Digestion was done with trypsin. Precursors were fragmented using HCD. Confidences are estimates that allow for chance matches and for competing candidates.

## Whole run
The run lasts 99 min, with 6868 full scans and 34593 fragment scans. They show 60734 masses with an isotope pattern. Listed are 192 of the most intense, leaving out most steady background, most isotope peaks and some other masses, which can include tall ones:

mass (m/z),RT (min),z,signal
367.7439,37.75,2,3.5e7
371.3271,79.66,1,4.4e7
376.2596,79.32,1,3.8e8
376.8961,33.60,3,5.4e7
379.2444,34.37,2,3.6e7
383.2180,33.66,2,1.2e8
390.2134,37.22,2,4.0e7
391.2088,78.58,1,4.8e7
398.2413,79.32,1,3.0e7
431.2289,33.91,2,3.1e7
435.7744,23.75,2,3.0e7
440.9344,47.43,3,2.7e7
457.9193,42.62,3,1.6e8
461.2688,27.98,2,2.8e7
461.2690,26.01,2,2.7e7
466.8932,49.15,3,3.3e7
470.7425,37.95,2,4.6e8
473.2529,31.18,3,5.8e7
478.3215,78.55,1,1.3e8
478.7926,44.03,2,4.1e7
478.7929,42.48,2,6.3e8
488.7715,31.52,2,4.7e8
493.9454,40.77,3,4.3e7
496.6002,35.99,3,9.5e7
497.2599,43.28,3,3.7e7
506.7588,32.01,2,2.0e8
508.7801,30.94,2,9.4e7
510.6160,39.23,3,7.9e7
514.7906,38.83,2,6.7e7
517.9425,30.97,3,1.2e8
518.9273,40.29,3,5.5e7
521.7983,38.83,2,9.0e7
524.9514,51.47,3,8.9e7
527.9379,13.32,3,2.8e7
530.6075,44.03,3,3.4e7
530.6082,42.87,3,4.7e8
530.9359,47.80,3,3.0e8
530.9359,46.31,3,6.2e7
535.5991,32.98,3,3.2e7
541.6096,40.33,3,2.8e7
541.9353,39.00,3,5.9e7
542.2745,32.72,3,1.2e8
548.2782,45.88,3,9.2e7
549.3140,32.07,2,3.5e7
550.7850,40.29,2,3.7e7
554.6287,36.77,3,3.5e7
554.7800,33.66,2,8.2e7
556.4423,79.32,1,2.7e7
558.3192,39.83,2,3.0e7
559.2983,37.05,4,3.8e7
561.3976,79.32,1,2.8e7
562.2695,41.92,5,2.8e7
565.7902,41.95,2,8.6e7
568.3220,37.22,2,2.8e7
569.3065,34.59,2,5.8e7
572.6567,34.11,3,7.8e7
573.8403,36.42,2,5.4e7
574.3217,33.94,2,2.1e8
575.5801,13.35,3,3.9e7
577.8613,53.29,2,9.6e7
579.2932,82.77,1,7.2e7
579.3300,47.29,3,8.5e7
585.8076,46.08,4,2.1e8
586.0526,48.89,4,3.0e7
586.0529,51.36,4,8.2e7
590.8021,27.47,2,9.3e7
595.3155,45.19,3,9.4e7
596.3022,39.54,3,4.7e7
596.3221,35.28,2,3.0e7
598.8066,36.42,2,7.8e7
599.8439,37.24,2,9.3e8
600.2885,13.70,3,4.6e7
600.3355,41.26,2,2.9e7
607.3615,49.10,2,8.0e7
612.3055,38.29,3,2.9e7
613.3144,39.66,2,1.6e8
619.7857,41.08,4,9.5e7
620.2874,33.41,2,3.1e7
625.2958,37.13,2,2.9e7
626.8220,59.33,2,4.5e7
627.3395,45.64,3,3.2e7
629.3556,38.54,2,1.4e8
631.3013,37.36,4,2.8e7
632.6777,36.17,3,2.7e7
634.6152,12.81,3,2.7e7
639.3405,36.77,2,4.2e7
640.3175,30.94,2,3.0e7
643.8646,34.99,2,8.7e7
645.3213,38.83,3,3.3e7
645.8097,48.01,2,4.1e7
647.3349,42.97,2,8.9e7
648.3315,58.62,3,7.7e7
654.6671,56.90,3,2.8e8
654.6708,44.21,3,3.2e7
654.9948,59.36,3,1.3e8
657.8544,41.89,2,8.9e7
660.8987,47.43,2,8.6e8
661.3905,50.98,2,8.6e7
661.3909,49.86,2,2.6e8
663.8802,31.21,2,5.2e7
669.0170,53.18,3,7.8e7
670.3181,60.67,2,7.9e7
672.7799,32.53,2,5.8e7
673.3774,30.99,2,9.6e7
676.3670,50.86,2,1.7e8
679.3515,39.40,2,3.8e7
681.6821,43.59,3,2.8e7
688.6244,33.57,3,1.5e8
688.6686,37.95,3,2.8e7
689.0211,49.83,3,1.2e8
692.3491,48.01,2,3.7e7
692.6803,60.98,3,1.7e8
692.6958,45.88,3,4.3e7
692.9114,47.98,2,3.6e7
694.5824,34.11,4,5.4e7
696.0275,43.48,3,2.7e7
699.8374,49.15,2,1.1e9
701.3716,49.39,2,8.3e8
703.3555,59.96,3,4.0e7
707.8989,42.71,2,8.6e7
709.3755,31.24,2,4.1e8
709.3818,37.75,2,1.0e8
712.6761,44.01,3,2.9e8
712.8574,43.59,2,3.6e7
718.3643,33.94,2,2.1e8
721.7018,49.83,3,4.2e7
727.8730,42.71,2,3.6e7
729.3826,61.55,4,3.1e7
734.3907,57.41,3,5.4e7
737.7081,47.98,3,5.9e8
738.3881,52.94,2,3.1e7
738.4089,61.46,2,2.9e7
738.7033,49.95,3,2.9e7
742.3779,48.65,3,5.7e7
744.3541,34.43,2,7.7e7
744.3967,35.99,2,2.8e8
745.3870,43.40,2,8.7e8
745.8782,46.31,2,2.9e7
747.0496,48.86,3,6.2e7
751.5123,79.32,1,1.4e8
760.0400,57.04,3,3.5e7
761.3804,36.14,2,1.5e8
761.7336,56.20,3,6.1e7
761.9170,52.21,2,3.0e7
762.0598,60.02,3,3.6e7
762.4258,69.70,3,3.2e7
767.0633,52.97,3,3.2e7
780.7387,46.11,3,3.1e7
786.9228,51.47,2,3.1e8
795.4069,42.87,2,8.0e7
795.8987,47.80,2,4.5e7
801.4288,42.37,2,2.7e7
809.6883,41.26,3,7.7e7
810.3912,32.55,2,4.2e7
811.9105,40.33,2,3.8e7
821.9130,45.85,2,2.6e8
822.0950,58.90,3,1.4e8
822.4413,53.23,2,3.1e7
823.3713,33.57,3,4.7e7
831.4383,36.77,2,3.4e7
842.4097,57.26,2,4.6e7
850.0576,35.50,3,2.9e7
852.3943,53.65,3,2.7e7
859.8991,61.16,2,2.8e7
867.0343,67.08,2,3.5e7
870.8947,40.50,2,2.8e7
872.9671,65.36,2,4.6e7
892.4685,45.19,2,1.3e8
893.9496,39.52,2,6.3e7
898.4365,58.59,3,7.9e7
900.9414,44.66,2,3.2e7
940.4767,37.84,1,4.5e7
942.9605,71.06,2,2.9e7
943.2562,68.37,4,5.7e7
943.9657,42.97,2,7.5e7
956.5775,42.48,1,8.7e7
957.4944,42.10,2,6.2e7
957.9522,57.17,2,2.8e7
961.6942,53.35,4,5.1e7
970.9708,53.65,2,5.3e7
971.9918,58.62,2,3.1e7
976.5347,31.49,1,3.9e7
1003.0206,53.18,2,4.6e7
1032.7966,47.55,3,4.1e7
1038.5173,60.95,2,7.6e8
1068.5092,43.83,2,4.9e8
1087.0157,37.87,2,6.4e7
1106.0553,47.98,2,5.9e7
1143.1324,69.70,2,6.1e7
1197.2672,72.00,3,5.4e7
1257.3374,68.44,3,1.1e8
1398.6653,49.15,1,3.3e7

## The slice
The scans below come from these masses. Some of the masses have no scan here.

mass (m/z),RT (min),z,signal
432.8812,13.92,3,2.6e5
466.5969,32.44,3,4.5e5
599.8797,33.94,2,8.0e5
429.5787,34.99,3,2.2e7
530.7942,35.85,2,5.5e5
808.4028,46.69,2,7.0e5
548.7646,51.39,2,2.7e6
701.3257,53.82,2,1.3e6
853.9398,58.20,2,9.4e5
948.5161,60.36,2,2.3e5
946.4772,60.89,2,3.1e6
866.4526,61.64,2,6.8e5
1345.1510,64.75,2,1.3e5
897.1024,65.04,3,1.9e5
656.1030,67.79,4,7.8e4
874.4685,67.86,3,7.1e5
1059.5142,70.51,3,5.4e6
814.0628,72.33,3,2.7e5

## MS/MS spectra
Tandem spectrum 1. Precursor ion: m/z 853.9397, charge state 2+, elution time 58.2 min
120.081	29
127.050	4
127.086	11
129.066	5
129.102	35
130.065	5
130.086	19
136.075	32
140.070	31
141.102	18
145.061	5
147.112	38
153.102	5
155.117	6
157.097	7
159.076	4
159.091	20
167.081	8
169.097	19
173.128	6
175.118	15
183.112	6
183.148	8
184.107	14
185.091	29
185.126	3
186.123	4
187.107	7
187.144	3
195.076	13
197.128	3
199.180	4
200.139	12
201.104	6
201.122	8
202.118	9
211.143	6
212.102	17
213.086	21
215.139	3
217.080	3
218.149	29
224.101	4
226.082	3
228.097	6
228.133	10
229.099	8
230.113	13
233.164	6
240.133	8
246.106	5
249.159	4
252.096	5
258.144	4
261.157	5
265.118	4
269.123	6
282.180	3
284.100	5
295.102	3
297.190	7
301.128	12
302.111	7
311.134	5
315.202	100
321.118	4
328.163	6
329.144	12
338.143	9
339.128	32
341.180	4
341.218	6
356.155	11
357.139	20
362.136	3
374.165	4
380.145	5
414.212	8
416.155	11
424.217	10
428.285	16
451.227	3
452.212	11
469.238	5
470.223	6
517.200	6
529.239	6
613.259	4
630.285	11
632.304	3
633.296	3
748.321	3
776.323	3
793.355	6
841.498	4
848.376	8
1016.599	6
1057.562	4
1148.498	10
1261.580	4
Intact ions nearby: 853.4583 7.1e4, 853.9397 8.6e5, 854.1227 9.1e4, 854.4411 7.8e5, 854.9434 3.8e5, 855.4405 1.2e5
Best match: QTGSLYTDWNLLPAK
Confidence: very high, 99%
Could also be: none
Annotation: y1-H2O (129.102), y1-NH3 (130.086), immonium Y (136.075), y1 (147.112), immonium W (159.091), y2-H2O (200.139), y2-NH3 (201.122), a2 (202.118), b2-H2O (212.102), b2-NH3 (213.086), y2 (218.149), int. TGS-H2O (228.097), b2 (230.113), int. GSL-H2O (240.133), int. TGS (246.106), int. GSL (258.144), b3-H2O (269.123), int. LPA (282.180), y3-H2O (297.190), y3 (315.202), int. NLL (341.218), b4-H2O (356.155), b4-NH3 (357.139), int. YTD-H2O (362.136), b4 (374.165), int. YTD (380.145), int. WNL (414.212), int. DWN (416.155), y4 (428.285), b5-H2O (469.238), b5-NH3 (470.223), int. TDWN (517.200), int. DWNL (529.239), b6-H2O (632.304), y7 (841.498), b8-H2O (848.376), y9 (1057.562), b10-H2O (1148.498), b11-H2O (1261.580)

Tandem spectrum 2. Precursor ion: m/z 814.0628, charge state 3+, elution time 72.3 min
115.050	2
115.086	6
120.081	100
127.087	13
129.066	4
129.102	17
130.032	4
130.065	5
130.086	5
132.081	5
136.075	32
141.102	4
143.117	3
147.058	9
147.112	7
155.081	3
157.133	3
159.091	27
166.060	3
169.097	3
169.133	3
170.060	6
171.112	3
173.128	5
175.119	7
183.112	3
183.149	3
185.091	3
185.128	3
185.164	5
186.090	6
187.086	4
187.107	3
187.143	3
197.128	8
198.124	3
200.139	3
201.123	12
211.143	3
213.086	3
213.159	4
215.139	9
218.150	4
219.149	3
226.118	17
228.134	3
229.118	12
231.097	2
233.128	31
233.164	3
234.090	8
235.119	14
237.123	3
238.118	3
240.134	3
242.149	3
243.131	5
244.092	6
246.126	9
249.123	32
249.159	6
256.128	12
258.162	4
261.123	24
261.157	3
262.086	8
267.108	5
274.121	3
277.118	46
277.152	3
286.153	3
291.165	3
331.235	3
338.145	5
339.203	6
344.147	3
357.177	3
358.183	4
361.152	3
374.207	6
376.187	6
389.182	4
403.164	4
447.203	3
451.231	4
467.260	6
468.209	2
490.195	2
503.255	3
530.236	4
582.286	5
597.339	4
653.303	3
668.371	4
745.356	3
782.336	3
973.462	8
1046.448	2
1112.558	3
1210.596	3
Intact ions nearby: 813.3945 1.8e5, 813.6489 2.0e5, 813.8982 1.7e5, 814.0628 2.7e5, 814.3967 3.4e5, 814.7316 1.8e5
Best match: FEVWPYLETYTEDVAHELAK
Confidence: high, 90%
Could also be: none
Annotation: immonium F (120.081), y1-H2O (129.102), y1-NH3 (130.086), immonium Y (136.075), y1 (147.112), immonium W (159.091), y2-H2O (200.139), y2-NH3 (201.123), y2 (218.150), a2 (249.123), b2 (277.118), y3 (331.235), int. AHE (338.145), int. EDV (344.147), int. PYL (374.207), b3 (376.187), int. WPY (447.203), int. AHEL (451.231), y5 (597.339), y6 (668.371), y10 (1112.558)

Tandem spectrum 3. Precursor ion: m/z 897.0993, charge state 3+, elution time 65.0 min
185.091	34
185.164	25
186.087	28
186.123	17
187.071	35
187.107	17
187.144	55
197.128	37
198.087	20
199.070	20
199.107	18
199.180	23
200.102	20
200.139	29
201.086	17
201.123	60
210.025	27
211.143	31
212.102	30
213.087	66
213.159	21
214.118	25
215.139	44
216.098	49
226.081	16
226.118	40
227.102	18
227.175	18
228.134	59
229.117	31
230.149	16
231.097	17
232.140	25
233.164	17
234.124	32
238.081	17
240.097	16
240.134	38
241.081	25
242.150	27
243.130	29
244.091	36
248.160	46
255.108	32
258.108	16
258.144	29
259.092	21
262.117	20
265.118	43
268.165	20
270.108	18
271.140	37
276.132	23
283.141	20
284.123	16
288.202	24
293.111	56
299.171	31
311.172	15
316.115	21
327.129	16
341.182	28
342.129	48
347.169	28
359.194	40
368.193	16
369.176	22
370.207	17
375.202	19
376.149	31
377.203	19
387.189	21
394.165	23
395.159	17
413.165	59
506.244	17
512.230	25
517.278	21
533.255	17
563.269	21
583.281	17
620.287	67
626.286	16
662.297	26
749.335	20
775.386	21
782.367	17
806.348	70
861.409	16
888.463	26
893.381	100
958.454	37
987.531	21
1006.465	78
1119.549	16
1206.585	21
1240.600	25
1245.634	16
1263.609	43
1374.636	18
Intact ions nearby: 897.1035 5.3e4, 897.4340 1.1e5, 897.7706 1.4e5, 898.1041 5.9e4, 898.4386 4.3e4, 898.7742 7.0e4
Best match: GVNPDEAVAFGAAVQGSILSGEGGEETK
Confidence: very high, 99%
Could also be: none
Annotation: int. GAA (200.102), int. GEG-H2O (226.081), y2-H2O (230.149), int. GSI-H2O (240.134), int. AVA (242.150), int. GEG (244.091), y2 (248.160), int. GSI (258.144), b3 (271.140), int. AFG (276.132), int. AVQ (299.171), int. VNP (311.172), int. DEA (316.115), int. NPD (327.129), int. PDE (342.129), int. AFGA (347.169), y3-H2O (359.194), b4 (368.193), int. AAVQ (370.207), int. VAFG (375.202), y3 (377.203), int. LSGE (387.189), int. PDEA (413.165), y4 (506.244), y5 (563.269), y6 (620.287), y7 (749.335), b8 (782.367), y8 (806.348), y9 (893.381), y10 (1006.465), y11 (1119.549), y12 (1206.585), y13 (1263.609), y14-NH3 (1374.636)

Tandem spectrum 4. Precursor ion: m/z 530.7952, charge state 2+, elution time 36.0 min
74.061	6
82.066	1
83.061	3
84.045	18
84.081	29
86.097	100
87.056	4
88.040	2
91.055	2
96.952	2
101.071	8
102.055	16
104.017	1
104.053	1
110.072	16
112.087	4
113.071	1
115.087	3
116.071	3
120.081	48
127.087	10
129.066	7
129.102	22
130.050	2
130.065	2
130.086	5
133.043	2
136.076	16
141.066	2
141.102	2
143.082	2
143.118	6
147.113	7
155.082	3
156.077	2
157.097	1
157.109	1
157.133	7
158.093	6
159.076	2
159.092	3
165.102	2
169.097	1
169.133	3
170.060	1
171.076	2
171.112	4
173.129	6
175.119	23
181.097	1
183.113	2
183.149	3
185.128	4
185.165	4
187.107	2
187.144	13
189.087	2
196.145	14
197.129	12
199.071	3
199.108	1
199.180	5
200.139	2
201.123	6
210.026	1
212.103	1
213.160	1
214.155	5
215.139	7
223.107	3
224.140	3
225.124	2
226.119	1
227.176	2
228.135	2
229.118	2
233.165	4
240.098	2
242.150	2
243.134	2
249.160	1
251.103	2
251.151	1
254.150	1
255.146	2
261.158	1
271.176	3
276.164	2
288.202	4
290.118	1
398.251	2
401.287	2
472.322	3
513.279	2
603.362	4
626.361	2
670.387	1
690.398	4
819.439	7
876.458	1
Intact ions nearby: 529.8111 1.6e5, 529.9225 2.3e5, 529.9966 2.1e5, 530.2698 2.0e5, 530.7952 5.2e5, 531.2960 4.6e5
Best match: QIESMALLR
Confidence: very high, 99%
Could also be: none
Annotation: immonium E-H2O (84.045), immonium L/I (86.097), a1 (101.071), immonium E (102.055), immonium M (104.053), immonium R-NH3 (112.087), y1-H2O (157.109), y1-NH3 (158.093), y1 (175.119), a2 (214.155), b2-H2O (224.140), b2-NH3 (225.124), b2 (242.150), y2-NH3 (271.176), y2 (288.202), int. SMA (290.118), y3 (401.287), y4 (472.322), y5 (603.362), y6 (690.398), y7 (819.439)

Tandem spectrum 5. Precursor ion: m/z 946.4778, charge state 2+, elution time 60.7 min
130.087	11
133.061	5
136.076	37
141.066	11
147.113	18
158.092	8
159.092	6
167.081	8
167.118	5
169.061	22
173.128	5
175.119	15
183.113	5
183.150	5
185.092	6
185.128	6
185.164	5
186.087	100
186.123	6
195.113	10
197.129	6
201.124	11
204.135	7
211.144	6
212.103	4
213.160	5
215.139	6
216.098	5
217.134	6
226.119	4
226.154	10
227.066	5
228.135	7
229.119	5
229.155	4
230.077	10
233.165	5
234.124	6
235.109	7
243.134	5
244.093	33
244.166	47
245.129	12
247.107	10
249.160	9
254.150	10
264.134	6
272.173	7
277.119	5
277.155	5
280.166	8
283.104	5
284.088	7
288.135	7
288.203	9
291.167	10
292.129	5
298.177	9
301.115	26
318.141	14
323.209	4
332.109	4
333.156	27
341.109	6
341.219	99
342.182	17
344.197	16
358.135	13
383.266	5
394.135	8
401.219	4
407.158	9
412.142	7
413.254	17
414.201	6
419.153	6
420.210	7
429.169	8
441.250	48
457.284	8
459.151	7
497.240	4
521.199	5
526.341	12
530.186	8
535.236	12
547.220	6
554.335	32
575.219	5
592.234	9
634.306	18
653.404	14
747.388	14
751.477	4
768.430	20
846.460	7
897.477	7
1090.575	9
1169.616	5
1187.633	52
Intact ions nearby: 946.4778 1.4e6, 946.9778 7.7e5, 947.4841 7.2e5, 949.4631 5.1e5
Best match: ANDQYLPPFVIVDESGK
Confidence: very high, 99%
Could also be: none
Annotation: y1-NH3 (130.087), immonium Y (136.076), y1 (147.113), a2 (158.092), b2-NH3 (169.061), b2 (186.087), y2-H2O (186.123), y2 (204.135), b3-H2O (283.104), b3-NH3 (284.088), y3 (291.167), b3 (301.115), int. DES (332.109), int. PPF (342.182), int. PFV (344.197), int. NDQ (358.135), int. DQY (407.158), y4 (420.210), b4 (429.169), int. PPFV (441.250), int. PFVI (457.284), int. NDQY (521.199), y5 (535.236), int. PPFVI (554.335), b5 (592.234), y6 (634.306), int. PPFVIV (653.404), y7 (747.388), y8 (846.460), y10 (1090.575), y11-H2O (1169.616), y11 (1187.633)

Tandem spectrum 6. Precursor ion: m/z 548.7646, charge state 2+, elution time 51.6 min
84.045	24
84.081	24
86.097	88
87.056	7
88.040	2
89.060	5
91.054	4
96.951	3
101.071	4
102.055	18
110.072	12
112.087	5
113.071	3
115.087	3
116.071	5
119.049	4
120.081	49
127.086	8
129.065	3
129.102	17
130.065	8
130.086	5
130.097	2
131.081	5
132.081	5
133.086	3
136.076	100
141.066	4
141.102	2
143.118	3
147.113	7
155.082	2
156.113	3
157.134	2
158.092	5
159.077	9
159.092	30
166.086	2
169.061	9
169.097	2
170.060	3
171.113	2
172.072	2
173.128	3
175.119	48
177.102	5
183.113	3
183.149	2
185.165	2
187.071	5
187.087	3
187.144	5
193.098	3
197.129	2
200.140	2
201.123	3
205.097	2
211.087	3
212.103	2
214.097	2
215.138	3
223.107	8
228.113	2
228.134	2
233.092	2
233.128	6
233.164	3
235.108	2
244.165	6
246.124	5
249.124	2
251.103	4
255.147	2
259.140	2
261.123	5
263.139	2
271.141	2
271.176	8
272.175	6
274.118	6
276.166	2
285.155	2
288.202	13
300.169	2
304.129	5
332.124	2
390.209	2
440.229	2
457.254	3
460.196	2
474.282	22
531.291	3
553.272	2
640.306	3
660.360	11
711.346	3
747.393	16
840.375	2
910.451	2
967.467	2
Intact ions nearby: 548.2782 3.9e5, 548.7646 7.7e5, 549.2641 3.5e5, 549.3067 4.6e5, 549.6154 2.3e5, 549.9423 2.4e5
Best match: EGYSWWIR
Confidence: very high, 99%
Could also be: none
Annotation: immonium E-H2O (84.045), immonium L/I (86.097), a1 (102.055), immonium R-NH3 (112.087), immonium Y (136.076), y1-NH3 (158.092), a2 (159.077), immonium W (159.092), b2-H2O (169.061), y1 (175.119), b2 (187.071), int. YS-CO (223.107), int. YS-H2O (233.092), int. SW-CO (246.124), int. YS (251.103), y2-NH3 (271.176), int. WI-CO (272.175), int. SW (274.118), y2 (288.202), int. WI (300.169), b3-H2O (332.124), y3-NH3 (457.254), int. SWW (460.196), y3 (474.282), y4 (660.360), y5 (747.393), y6 (910.451)

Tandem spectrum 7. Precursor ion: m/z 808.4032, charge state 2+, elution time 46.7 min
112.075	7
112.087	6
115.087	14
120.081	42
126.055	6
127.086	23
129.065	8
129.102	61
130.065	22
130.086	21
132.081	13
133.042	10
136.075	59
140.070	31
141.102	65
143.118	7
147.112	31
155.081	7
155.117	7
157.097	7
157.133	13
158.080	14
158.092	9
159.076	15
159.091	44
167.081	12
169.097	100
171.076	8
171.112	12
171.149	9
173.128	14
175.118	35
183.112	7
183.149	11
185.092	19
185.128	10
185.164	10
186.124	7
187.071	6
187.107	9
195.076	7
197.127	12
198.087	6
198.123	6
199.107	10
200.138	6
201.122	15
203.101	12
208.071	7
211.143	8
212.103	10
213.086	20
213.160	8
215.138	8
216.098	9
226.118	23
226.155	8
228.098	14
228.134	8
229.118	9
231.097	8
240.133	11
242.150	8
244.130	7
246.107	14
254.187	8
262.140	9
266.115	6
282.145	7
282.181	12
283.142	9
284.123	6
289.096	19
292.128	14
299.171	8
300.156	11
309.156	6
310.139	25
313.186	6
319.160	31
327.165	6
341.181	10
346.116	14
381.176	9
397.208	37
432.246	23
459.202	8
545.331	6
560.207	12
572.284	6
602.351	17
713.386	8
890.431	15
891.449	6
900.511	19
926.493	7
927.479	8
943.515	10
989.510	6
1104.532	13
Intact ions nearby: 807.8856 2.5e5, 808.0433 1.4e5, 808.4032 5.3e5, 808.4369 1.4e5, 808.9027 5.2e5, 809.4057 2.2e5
Best match: ETPAIDVC(cam)QGLLGDK
Confidence: very high, 99%
Could also be: none
Annotation: y1-H2O (129.102), y1-NH3 (130.086), immonium C(cam) (133.042), y1 (147.112), a2 (203.101), b2-H2O (213.086), b2 (231.097), y2-H2O (244.130), y2 (262.140), a3 (300.156), b3-H2O (310.139), y3 (319.160), b4-H2O (381.176), y4 (432.246), y5 (545.331), y6 (602.351), y7-NH3 (713.386), y8 (890.431), y9 (989.510), y10 (1104.532)

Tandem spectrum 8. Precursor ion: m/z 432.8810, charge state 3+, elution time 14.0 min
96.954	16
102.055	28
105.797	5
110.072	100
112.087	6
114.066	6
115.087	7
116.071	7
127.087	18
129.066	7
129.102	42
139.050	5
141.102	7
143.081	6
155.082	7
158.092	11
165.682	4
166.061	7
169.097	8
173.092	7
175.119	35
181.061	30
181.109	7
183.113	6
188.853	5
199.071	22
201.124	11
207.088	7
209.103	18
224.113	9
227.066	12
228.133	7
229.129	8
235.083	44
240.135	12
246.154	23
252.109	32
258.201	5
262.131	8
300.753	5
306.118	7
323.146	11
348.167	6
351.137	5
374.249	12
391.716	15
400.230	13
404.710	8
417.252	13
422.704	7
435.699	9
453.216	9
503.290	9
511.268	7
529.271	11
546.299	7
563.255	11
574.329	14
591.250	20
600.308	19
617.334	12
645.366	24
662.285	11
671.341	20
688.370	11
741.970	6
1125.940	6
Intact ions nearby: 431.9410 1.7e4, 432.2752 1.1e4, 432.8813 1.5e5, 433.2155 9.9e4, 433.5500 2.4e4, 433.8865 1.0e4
Best match: EDINHAAEK(carb)AR
Confidence: high, 90%
Could also be: none
Annotation: a1 (102.055), immonium H (110.072), immonium R-NH3 (112.087), y1-NH3 (158.092), y1 (175.119), b2-H2O (227.066), y2-NH3 (229.129), y2 (246.154), int. NHA (323.146), y3-NH3 (400.230), y7-NH3^2+ (404.710), y3 (417.252), y4-NH3 (529.271), y4 (546.299), b5-H2O (591.250), y5-NH3 (600.308), y5 (617.334), b6-H2O (662.285), y6-NH3 (671.341), y6 (688.370)

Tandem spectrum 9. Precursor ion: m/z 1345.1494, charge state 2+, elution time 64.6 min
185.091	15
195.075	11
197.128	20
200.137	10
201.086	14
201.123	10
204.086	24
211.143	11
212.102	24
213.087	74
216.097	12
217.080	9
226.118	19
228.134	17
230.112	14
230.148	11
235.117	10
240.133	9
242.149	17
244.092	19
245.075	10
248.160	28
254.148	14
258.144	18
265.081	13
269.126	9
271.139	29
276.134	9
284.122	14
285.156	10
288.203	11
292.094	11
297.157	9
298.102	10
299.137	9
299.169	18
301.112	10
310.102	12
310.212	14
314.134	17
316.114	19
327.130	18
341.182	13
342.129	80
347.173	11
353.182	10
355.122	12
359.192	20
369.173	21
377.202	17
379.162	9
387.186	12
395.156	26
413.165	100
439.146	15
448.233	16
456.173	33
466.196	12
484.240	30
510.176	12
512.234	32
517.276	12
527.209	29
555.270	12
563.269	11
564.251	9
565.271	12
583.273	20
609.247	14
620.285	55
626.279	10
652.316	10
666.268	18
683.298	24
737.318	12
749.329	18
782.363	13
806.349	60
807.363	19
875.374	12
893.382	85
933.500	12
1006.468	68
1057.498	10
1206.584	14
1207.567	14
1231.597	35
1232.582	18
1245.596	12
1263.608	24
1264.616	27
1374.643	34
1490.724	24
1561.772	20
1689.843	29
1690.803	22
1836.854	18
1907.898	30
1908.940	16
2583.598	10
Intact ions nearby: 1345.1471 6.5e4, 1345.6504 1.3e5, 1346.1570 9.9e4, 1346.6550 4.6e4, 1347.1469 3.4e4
Same neutral mass as scan 3, at another charge and at about the same time. Shared peaks include that scan's y5, y6, y7, y8, y9, y10, y12 and y13.
Best match: GVNPDEAVAFGAAVQGSILSGEGGEETK
Confidence: very high, 99%
Could also be: none
Annotation: y2-H2O (230.148), int. GSI-H2O (240.133), int. AVA (242.149), int. GEG (244.092), y2 (248.160), int. GSI (258.144), b3 (271.139), int. AFG (276.134), int. VQG (285.156), int. DEA-H2O (298.102), int. AVQ (299.169), int. GEGG (301.112), int. DEA (316.114), int. NPD (327.130), int. PDE (342.129), int. AFGA (347.173), y3-H2O (359.192), y3 (377.202), int. LSGE (387.186), int. PDEA (413.165), int. NPDE (456.173), b5-NH3 (466.196), int. PDEAV (512.234), y5 (563.269), int. PDEAVA (583.273), y6 (620.285), b7-NH3 (666.268), b7 (683.298), y7 (749.329), b8 (782.363), y8 (806.349), y9-H2O (875.374), y9 (893.382), y10 (1006.468), b11 (1057.498), y12 (1206.584), y13-H2O (1245.596), y13 (1263.608), y13 isotope (1264.616), y14-NH3 (1374.643), y15 (1490.724), y16 (1561.772), y18 (1689.843), y20 (1907.898)

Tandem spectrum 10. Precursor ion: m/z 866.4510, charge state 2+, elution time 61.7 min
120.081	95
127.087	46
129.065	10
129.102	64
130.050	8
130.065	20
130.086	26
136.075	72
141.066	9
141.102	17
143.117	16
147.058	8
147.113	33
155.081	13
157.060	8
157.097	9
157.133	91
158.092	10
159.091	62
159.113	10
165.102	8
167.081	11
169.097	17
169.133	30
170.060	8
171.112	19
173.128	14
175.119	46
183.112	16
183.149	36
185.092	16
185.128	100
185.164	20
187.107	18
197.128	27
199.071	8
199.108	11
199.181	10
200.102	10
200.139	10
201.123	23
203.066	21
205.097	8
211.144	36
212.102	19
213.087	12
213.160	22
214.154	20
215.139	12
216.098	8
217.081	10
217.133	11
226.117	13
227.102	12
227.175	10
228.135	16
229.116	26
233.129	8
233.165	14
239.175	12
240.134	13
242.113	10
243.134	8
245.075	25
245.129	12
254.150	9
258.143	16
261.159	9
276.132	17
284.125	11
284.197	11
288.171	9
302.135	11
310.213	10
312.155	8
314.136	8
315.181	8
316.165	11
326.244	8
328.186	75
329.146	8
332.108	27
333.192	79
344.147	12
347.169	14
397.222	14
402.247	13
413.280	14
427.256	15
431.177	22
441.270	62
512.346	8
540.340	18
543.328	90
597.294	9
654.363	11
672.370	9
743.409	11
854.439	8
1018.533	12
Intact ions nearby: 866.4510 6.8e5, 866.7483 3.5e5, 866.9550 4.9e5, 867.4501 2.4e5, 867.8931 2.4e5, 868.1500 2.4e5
Best match: ALVSDEVFQAEPIWK
Confidence: high, 95%
Could also be: none
Annotation: immonium F (120.081), y1-H2O (129.102), y1-NH3 (130.086), y1 (147.113), a2 (157.133), immonium W (159.091), b2 (185.128), int. VSD-H2O (284.125), b3 (284.197), int. VSD (302.135), y2-H2O (315.181), y2-NH3 (316.165), int. QAE (329.146), int. SDE (332.108), y2 (333.192), int. DEV (344.147), int. FQA (347.169), int. PIW (397.222), int. VSDE (431.177), y4 (543.328), y5-H2O (654.363), y5 (672.370), y6 (743.409), y7-NH3 (854.439), y8 (1018.533)

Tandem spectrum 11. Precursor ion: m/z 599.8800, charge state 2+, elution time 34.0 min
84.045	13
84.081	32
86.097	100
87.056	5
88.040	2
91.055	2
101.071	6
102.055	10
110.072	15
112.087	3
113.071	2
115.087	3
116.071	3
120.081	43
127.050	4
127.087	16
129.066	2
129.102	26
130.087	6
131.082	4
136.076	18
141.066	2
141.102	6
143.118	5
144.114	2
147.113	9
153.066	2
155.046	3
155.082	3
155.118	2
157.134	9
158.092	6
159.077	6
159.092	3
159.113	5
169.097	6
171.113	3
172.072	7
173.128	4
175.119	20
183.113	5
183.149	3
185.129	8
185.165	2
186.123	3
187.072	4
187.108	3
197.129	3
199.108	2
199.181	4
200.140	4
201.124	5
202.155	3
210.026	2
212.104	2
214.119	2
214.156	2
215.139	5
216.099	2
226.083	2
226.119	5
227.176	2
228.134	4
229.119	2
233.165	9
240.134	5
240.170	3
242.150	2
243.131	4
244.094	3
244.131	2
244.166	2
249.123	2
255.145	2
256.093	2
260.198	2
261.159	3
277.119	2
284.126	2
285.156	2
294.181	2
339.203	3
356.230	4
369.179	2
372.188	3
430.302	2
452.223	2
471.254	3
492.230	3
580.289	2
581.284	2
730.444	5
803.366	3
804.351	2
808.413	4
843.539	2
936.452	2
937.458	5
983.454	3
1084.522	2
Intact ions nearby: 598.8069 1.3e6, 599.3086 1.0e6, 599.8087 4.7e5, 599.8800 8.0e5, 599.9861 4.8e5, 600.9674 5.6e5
Best match: IAK(carb)LSGGVAVIK
Confidence: low, 40%
Could also be: (carb)-LAKLSGGVAVLK, very low, 5%
Annotation for the first candidate: immonium K-NH3 (84.081), immonium L/I (86.097), y1-H2O (129.102), y1-NH3 (130.087), y1 (147.113), a2 (157.134), b2 (185.129), int. GGV (214.119), int. GVA (228.134), y2 (260.198), int. GGVA (285.156), b3-NH3 (339.203), b3 (356.230), y4 (430.302), y8 (730.444), y9 (843.539)

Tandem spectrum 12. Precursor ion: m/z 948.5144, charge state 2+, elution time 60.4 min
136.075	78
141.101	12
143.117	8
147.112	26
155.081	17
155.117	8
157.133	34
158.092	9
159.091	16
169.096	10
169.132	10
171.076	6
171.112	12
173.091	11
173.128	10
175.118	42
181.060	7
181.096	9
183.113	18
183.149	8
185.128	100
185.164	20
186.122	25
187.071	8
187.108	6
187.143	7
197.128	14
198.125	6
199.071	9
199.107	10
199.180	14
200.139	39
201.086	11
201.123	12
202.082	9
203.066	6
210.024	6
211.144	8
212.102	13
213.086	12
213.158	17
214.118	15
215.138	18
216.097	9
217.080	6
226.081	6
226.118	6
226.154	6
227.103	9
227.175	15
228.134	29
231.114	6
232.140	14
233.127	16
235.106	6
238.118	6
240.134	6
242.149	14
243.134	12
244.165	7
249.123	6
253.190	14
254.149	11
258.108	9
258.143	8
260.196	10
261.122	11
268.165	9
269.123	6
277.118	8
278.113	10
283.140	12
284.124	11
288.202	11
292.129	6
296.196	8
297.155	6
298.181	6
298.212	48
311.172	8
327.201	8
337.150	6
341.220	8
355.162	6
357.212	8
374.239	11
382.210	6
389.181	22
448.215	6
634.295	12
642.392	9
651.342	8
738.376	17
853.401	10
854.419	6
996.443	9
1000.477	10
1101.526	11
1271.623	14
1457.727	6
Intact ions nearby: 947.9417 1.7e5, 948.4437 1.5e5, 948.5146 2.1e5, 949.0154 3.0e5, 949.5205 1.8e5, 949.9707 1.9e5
Best match: LALVGK(carb)GLTFDSGGYNIK
Confidence: high, 90%
Could also be: none
Annotation: immonium Y (136.075), y1 (147.112), a2 (157.133), b2 (185.128), int. SGG (202.082), y2 (260.196), int. GGY (278.113), b3 (298.212), int. ALVG (341.220), y3-NH3 (357.212), y3 (374.239), int. GYNI (448.215), y6 (651.342), y7 (738.376), y8 (853.401), y9 (1000.477), y10 (1101.526), y12 (1271.623)

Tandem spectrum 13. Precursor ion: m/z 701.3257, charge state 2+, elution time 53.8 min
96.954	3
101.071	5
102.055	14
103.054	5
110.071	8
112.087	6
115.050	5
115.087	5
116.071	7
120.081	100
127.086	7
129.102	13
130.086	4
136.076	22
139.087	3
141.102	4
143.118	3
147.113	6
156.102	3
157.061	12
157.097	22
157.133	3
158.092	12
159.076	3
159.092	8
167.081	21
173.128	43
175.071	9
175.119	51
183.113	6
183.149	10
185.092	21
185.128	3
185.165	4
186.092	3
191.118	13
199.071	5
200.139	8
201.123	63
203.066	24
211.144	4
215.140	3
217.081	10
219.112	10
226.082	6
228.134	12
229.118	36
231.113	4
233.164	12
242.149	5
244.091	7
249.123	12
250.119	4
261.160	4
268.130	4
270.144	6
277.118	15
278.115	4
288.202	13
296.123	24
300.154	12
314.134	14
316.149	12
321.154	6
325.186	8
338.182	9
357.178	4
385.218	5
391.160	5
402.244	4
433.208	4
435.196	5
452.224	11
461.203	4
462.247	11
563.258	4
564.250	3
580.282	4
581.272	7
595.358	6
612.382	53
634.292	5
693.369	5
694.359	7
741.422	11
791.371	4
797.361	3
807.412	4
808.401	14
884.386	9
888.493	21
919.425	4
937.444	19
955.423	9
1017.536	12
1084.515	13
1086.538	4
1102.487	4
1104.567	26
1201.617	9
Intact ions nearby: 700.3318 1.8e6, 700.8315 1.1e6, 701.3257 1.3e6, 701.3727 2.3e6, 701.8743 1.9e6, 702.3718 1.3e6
Best match: DIAFASYGDTWR
Confidence: very high, 99%
Could also be: none
Annotation: immonium R-NH3 (112.087), immonium F (120.081), immonium Y (136.076), y1-NH3 (158.092), immonium W (159.092), y1 (175.119), a2 (201.123), b2 (229.118), b3 (300.154), y3 (462.247), y5 (634.292), y6 (797.361), y7 (884.386), y8 (955.423), y9 (1102.487)
Likely interfering peptide: SLPSEFEPINLR (2+), giving y2 (288.202), y3 (402.244), y5 (612.382), y6 (741.422), y7 (888.493), y8 (1017.536), y9 (1104.567), y10 (1201.617)

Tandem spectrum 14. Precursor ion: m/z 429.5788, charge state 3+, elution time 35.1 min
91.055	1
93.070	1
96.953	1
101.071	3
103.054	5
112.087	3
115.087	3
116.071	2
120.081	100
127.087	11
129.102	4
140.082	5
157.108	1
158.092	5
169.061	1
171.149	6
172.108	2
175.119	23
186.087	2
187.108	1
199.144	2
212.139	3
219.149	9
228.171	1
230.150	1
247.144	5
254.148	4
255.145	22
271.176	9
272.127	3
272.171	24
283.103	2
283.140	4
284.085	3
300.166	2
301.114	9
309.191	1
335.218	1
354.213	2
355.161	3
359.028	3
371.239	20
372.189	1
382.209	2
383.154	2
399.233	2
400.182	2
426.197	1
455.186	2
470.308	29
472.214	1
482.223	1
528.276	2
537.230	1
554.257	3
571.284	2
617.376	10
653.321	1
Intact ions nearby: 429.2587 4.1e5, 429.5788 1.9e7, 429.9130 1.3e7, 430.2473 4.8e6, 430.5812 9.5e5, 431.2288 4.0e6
Best match: VK(carb)QGDVFVVPR
Confidence: low, 55%
Could also be: (carb)-VKQGDVFVVPR, very low, 35%
Annotation for the first candidate: immonium Q (101.071), immonium R-NH3 (112.087), immonium F (120.081), b2-H2O^2+ (127.087), y1-H2O (157.108), y1-NH3 (158.092), int. VV-CO (171.149), y1 (175.119), int. QG (186.087), int. VV (199.144), int. VF-CO (219.149), int. VF (247.144), b2-NH3 (254.148), y2-NH3 (255.145), b2 (271.176), y2 (272.171), int. K(carb)Q (300.166), int. QGD (301.114), y5^2+ (309.191), y3-NH3 (354.213), y3 (371.239), b3-NH3 (382.209), b3 (399.233), int. QGDV (400.182), y4 (470.308), int. K(carb)QGD (472.214), b5-NH3 (554.257), b5 (571.284), y5 (617.376), b6-NH3 (653.321)

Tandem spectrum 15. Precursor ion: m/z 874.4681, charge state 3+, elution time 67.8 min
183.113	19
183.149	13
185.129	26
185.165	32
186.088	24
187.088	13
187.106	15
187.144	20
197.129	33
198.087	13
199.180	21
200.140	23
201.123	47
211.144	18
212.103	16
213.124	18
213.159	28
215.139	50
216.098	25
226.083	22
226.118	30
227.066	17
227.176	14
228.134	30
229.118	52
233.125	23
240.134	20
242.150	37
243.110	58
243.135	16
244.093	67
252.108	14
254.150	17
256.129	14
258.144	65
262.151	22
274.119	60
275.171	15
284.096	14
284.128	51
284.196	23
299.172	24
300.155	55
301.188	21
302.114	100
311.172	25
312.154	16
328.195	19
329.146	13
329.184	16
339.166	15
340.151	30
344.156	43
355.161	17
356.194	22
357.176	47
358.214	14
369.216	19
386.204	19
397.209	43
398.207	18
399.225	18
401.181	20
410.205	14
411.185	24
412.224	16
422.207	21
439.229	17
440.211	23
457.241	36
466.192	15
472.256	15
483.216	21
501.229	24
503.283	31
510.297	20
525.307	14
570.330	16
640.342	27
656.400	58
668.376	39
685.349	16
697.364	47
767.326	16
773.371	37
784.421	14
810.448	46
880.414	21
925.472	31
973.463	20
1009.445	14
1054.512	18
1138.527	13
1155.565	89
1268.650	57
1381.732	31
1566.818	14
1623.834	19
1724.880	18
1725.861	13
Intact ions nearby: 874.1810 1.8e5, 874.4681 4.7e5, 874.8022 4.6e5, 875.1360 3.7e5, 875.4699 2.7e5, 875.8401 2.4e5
Best match: SGLQDLAVLTGGQLITEDLGHNLEK
Confidence: very high, 99%
Could also be: none
Annotation: int. TGG-H2O (198.087), int. TGG (216.098), b3-H2O (240.134), int. GGQ (243.110), b3 (258.144), int. LAV (284.196), int. GLQ (299.172), int. DLA (300.155), int. LTGG (329.184), int. TGGQ (344.156), int. GGQL (356.194), int. LQD (357.176), b4 (386.204), int. DLAV (399.225), b5-H2O (483.216), b5 (501.229), y4 (503.283), y5 (640.342), b7 (685.349), y6 (697.364), b8 (784.421), y7 (810.448), y8 (925.472), y9 (1054.512), y10 (1155.565), y11 (1268.650), y12 (1381.732), y14 (1566.818), y15 (1623.834), y16 (1724.880)

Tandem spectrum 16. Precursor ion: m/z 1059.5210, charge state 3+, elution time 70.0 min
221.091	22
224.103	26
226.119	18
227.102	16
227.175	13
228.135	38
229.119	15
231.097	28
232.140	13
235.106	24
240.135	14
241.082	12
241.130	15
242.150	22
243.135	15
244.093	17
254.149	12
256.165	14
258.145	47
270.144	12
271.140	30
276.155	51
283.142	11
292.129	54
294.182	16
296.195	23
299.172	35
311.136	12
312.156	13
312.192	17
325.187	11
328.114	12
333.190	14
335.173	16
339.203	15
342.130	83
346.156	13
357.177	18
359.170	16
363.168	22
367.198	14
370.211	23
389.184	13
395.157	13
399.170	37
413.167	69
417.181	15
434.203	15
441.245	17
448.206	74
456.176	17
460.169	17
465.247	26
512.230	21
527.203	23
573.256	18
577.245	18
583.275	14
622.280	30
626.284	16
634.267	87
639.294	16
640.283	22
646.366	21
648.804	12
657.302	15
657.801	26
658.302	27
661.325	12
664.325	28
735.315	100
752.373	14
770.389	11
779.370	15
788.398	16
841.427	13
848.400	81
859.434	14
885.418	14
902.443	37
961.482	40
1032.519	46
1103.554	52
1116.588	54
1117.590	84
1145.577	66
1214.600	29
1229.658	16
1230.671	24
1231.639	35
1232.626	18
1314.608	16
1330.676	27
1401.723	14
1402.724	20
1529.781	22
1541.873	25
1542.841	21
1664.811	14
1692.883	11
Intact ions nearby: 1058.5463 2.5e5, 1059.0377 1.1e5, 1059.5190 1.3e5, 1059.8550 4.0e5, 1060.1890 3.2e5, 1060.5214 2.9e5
Best match: ELC(cam)K(cam)SINPDEAVAYGAAVQAAILTGEGDEK
Confidence: moderate, 65%
Could also be: (cam)-ELC(cam)KSINPDEAVAYGAAVQAAILTGEGDEK, very low, 5%
Annotation for the first candidate: int. AVA (242.150), b2 (243.135), int. GEG (244.093), int. AAI (256.165), y2-H2O (258.145), int. QAA (271.140), y2 (276.155), int. AYG (292.129), int. AVQ (299.172), int. INP (325.187), int. PDE (342.130), int. AYGA (363.168), int. AAVQ (370.211), int. PDEA (413.167), y4 (448.206), int. NPDE (456.176), y5 (577.245), int. PDEAVA (583.275), b10^2+ (622.280), y6 (634.267), b11-H2O^2+ (648.804), b5-H2O (657.302), b11^2+ (657.801), b11^2+ isotope (658.302), y7 (735.315), b6-H2O (770.389), b6 (788.398), y8 (848.400), b7-NH3 (885.418), b7 (902.443), y9 (961.482), y10 (1032.519), y11 (1103.554), y12-NH3 (1214.600), b11 (1314.608), y13 (1330.676), y14 (1401.723), y14 isotope (1402.724), y16 (1529.781)

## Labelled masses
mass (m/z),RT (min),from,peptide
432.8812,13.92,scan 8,EDINHAAEK(carb)AR
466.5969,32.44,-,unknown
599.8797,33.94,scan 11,IAK(carb)LSGGVAVIK (only a guess)
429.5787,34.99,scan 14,VK(carb)QGDVFVVPR (site uncertain)
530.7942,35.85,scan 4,QIESMALLR
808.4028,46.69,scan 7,ETPAIDVC(cam)QGLLGDK
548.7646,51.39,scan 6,EGYSWWIR
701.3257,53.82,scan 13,DIAFASYGDTWR
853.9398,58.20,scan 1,QTGSLYTDWNLLPAK
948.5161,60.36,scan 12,LALVGK(carb)GLTFDSGGYNIK
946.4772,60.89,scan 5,ANDQYLPPFVIVDESGK
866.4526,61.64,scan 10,ALVSDEVFQAEPIWK
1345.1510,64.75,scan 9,GVNPDEAVAFGAAVQGSILSGEGGEETK
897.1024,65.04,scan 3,GVNPDEAVAFGAAVQGSILSGEGGEETK
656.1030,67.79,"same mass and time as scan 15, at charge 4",SGLQDLAVLTGGQLITEDLGHNLEK
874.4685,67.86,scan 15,SGLQDLAVLTGGQLITEDLGHNLEK
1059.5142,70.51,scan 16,ELC(cam)K(cam)SINPDEAVAYGAAVQAAILTGEGDEK (uncertain)
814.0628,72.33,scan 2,FEVWPYLETYTEDVAHELAK